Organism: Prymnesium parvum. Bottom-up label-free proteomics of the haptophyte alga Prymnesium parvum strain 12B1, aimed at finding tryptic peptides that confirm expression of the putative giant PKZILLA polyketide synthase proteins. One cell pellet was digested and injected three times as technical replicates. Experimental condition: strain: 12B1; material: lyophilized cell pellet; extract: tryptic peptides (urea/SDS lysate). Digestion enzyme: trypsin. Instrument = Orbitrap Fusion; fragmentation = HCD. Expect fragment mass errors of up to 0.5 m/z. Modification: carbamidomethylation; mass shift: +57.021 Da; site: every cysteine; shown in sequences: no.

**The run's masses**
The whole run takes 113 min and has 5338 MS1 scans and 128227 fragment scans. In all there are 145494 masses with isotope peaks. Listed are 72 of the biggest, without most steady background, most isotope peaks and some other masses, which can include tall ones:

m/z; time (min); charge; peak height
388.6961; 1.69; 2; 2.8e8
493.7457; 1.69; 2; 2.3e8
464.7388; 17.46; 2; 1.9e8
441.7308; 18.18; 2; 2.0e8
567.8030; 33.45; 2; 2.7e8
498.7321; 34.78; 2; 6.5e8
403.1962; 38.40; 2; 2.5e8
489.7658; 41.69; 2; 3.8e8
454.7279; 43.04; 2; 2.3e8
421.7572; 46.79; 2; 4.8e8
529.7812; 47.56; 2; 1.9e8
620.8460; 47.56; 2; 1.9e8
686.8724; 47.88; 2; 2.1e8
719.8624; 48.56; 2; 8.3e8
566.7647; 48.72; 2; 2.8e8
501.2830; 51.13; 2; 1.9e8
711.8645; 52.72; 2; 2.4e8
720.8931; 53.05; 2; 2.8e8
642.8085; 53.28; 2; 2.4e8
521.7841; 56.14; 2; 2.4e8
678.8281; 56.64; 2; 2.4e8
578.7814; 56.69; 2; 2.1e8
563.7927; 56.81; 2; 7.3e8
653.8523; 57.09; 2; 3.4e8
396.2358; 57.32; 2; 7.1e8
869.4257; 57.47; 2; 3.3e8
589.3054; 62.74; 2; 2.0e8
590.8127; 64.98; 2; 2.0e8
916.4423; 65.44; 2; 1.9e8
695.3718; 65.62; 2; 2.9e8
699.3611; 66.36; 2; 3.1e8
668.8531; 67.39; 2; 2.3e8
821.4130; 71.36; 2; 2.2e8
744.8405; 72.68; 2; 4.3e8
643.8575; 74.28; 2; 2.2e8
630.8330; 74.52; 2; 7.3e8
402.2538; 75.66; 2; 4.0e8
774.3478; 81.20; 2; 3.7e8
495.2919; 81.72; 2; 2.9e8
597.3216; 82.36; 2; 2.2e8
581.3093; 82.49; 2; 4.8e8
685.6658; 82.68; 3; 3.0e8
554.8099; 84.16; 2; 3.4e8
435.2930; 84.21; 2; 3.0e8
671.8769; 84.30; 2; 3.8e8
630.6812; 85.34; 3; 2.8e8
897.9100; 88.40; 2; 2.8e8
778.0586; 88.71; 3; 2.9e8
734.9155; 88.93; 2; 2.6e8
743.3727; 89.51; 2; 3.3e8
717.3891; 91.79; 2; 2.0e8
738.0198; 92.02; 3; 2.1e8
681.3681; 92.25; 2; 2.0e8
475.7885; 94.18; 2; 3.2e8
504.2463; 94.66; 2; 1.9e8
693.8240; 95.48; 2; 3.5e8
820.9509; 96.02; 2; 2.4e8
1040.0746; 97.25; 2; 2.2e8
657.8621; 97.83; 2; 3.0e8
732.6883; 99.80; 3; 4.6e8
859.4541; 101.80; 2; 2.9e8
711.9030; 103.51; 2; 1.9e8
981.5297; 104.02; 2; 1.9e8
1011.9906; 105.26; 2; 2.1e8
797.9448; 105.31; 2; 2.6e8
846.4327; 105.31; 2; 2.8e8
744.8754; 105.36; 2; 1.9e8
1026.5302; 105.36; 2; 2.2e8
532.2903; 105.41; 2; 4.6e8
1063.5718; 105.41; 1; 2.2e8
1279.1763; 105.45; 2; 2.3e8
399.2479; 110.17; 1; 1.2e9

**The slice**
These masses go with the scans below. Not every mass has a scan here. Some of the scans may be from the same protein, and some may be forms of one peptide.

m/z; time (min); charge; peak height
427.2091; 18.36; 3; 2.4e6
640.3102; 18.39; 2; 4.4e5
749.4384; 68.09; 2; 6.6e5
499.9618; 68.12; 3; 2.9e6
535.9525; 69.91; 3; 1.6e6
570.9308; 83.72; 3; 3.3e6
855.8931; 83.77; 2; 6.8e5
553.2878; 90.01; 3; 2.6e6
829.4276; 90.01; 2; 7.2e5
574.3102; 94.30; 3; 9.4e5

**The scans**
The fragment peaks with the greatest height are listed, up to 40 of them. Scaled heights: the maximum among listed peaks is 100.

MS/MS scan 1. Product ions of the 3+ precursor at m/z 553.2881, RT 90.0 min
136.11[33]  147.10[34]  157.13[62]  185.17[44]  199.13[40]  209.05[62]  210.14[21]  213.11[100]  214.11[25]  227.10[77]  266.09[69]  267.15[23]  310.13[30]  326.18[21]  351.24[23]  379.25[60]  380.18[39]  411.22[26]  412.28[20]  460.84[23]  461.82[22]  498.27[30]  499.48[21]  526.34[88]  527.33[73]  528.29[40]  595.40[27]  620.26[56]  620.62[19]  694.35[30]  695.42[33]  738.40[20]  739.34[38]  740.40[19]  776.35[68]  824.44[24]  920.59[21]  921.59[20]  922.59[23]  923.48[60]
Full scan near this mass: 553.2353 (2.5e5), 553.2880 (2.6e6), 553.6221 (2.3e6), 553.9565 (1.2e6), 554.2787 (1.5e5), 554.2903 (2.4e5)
Annotation:
mz,ion
136.11,Y immonium
147.10,y1
209.05,b2
266.09,b3
310.13,y2
351.24,a4
379.25,b4
411.22,y3
460.84,y8²⁺
498.27,a5
526.34,b5
595.40,y5
694.35,y6
738.40,b7
920.59,y8
Plausible peptides:
1. AHGLFPDPEVALTYK: almost certain, 99%
Protein: Chlorophyll a-b binding protein, chloroplastic (AB1Y20_019257, A0AB34JRV6)

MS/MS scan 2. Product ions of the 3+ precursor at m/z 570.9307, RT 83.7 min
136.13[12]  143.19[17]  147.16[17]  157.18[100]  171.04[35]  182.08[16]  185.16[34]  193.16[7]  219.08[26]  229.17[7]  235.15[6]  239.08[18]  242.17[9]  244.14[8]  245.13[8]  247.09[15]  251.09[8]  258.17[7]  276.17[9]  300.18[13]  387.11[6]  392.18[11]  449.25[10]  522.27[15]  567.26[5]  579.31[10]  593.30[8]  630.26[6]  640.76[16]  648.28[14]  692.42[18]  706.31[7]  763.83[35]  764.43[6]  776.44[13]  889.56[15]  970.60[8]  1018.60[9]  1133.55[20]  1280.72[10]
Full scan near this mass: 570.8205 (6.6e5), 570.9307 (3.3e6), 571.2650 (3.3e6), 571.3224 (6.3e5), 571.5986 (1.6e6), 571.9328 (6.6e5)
Annotation:
mz,ion
147.16,y1
157.18,a2
185.16,b2
258.17,y2-H2O
276.17,y2
300.18,b3
387.11,y3-H2O
567.26,y9²⁺
630.26,y5-H2O
640.76,y10²⁺
648.28,y5
706.31,y11²⁺
763.83,y12²⁺
776.44,y6
889.56,y7
1018.60,y8
1133.55,y9
1280.72,y10
Plausible peptides:
1. ALDMFDEIQKDEEK: almost certain, 99%
Protein: Histidine kinase/HSP90-like ATPase domain-containing protein (AB1Y20_002618, A0AB34JB56)

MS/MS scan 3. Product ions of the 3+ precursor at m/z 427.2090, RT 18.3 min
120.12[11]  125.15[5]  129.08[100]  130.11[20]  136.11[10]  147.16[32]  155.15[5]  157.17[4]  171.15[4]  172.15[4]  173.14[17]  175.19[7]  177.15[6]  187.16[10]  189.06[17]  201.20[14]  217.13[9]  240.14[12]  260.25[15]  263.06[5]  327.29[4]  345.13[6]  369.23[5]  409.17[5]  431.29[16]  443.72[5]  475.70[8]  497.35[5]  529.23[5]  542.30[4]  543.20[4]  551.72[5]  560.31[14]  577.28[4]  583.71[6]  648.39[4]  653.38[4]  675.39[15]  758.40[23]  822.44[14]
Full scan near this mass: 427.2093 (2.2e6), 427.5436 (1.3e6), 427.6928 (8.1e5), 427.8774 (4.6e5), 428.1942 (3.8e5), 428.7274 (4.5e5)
Annotation:
mz,ion
129.08,y1-H2O
147.16,y1
173.14,a2
201.20,b2
260.25,y2
431.29,y4
475.70,y8²⁺
542.30,y5-H2O
560.31,y5
675.39,y6
822.44,y7
Plausible peptides:
1. LSEKM[Oxidation]DEGNLK: almost certain, 99%
Protein: Chloroplast light harvesting protein (AB1Y20_023209, A0AB34JGA7)

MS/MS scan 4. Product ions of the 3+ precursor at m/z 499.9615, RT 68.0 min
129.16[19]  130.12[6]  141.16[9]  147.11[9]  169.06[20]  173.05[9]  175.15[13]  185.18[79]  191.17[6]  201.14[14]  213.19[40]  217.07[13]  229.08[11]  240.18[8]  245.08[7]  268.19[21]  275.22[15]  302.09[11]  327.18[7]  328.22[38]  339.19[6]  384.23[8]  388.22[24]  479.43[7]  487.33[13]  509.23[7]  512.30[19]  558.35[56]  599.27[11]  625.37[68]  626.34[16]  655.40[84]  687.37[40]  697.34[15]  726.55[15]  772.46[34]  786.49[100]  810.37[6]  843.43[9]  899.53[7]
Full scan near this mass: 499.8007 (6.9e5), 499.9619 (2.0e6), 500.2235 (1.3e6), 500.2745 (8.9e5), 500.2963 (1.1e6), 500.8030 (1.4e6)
Annotation:
mz,ion
129.16,y1-H2O
147.11,y1
201.14,y2-NH3
275.22,y3
328.22,y7²⁺
388.22,y4
487.33,y5
512.30,b6
558.35,y6
625.37,b7
626.34,b7+i
655.40,y7
726.55,y8
772.46,b8
843.43,b9
Plausible peptides:
1. KPAASGIFAPAVIGAK: almost certain, 99%
Protein: EF-hand domain-containing protein (AB1Y20_003439, A0AB34JBP1)

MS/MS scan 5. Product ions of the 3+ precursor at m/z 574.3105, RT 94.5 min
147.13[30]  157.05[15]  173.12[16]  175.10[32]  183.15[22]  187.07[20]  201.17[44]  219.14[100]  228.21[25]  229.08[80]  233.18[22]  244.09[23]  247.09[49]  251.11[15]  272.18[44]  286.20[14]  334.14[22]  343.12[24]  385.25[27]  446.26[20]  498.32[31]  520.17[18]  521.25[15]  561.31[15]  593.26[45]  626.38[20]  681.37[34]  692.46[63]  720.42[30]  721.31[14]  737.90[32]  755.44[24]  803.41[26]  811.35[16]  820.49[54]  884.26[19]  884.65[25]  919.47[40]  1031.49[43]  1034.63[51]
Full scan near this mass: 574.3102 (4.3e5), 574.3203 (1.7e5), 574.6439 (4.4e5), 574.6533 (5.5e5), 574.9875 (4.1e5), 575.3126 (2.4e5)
Annotation:
mz,ion
157.05,y1-H2O
175.10,y1
219.14,a2
229.08,b2-H2O
247.09,b2
272.18,y2
385.25,y3
498.32,y4
626.38,y5
681.37,y11²⁺
737.90,y12²⁺
755.44,y6
811.35,y13²⁺
1031.49,y8
Plausible peptides:
1. VFISDKFEEQLLPR: almost certain, 99%
Protein: Histidine kinase/HSP90-like ATPase domain-containing protein (AB1Y20_002618, A0AB34JB56)

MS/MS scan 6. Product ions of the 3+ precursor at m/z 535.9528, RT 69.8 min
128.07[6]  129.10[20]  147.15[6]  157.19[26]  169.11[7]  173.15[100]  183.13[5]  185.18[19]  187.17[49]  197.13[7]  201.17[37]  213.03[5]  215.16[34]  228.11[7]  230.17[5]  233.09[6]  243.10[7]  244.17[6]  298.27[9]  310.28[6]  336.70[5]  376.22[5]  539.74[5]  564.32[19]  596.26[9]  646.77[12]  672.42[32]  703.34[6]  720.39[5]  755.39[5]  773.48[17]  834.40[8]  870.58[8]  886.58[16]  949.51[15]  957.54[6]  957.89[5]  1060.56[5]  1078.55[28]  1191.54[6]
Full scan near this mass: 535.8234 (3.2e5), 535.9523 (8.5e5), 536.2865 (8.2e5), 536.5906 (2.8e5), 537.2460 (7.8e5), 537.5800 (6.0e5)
Annotation:
mz,ion
129.10,y1-H2O
147.15,y1
173.15,a2
183.13,b2-H2O
201.17,b2
376.22,y3
539.74,y10²⁺
564.32,y5
596.26,y11²⁺
646.77,y12²⁺
720.39,y7
834.40,y8
886.58,b8
949.51,y9
1060.56,y10-H2O
1078.55,y10
1191.54,y11
Plausible peptides:
1. SLLTIEDNGVGMTKK: almost certain, 99%
Protein: Histidine kinase/HSP90-like ATPase domain-containing protein (AB1Y20_002618, A0AB34JB56)

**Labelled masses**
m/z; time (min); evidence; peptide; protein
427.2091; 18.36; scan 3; LSEKM[Oxidation]DEGNLK; Chloroplast light harvesting protein (A0AB34JGA7)
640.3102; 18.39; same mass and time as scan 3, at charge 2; LSEKM[Oxidation]DEGNLK; Chloroplast light harvesting protein (A0AB34JGA7)
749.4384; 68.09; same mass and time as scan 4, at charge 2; KPAASGIFAPAVIGAK; EF-hand domain-containing protein (A0AB34JBP1)
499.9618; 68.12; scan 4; KPAASGIFAPAVIGAK; EF-hand domain-containing protein (A0AB34JBP1)
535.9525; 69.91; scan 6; SLLTIEDNGVGMTKK; Histidine kinase/HSP90-like ATPase domain-containing protein (A0AB34JB56)
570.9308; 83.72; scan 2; ALDMFDEIQKDEEK; Histidine kinase/HSP90-like ATPase domain-containing protein (A0AB34JB56)
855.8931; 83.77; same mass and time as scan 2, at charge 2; ALDMFDEIQKDEEK; Histidine kinase/HSP90-like ATPase domain-containing protein (A0AB34JB56)
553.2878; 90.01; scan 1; AHGLFPDPEVALTYK; Chlorophyll a-b binding protein, chloroplastic (A0AB34JRV6)
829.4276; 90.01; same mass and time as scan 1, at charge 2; AHGLFPDPEVALTYK; Chlorophyll a-b binding protein, chloroplastic (A0AB34JRV6)
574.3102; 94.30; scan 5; VFISDKFEEQLLPR; Histidine kinase/HSP90-like ATPase domain-containing protein (A0AB34JB56)

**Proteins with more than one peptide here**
- Scans 2, 5 and 6: 3 peptides of Histidine kinase/HSP90-like ATPase domain-containing protein (AB1Y20_002618, A0AB34JB56). These scans cover residues 172-186, 425-438 and 478-491 of its 814 residues.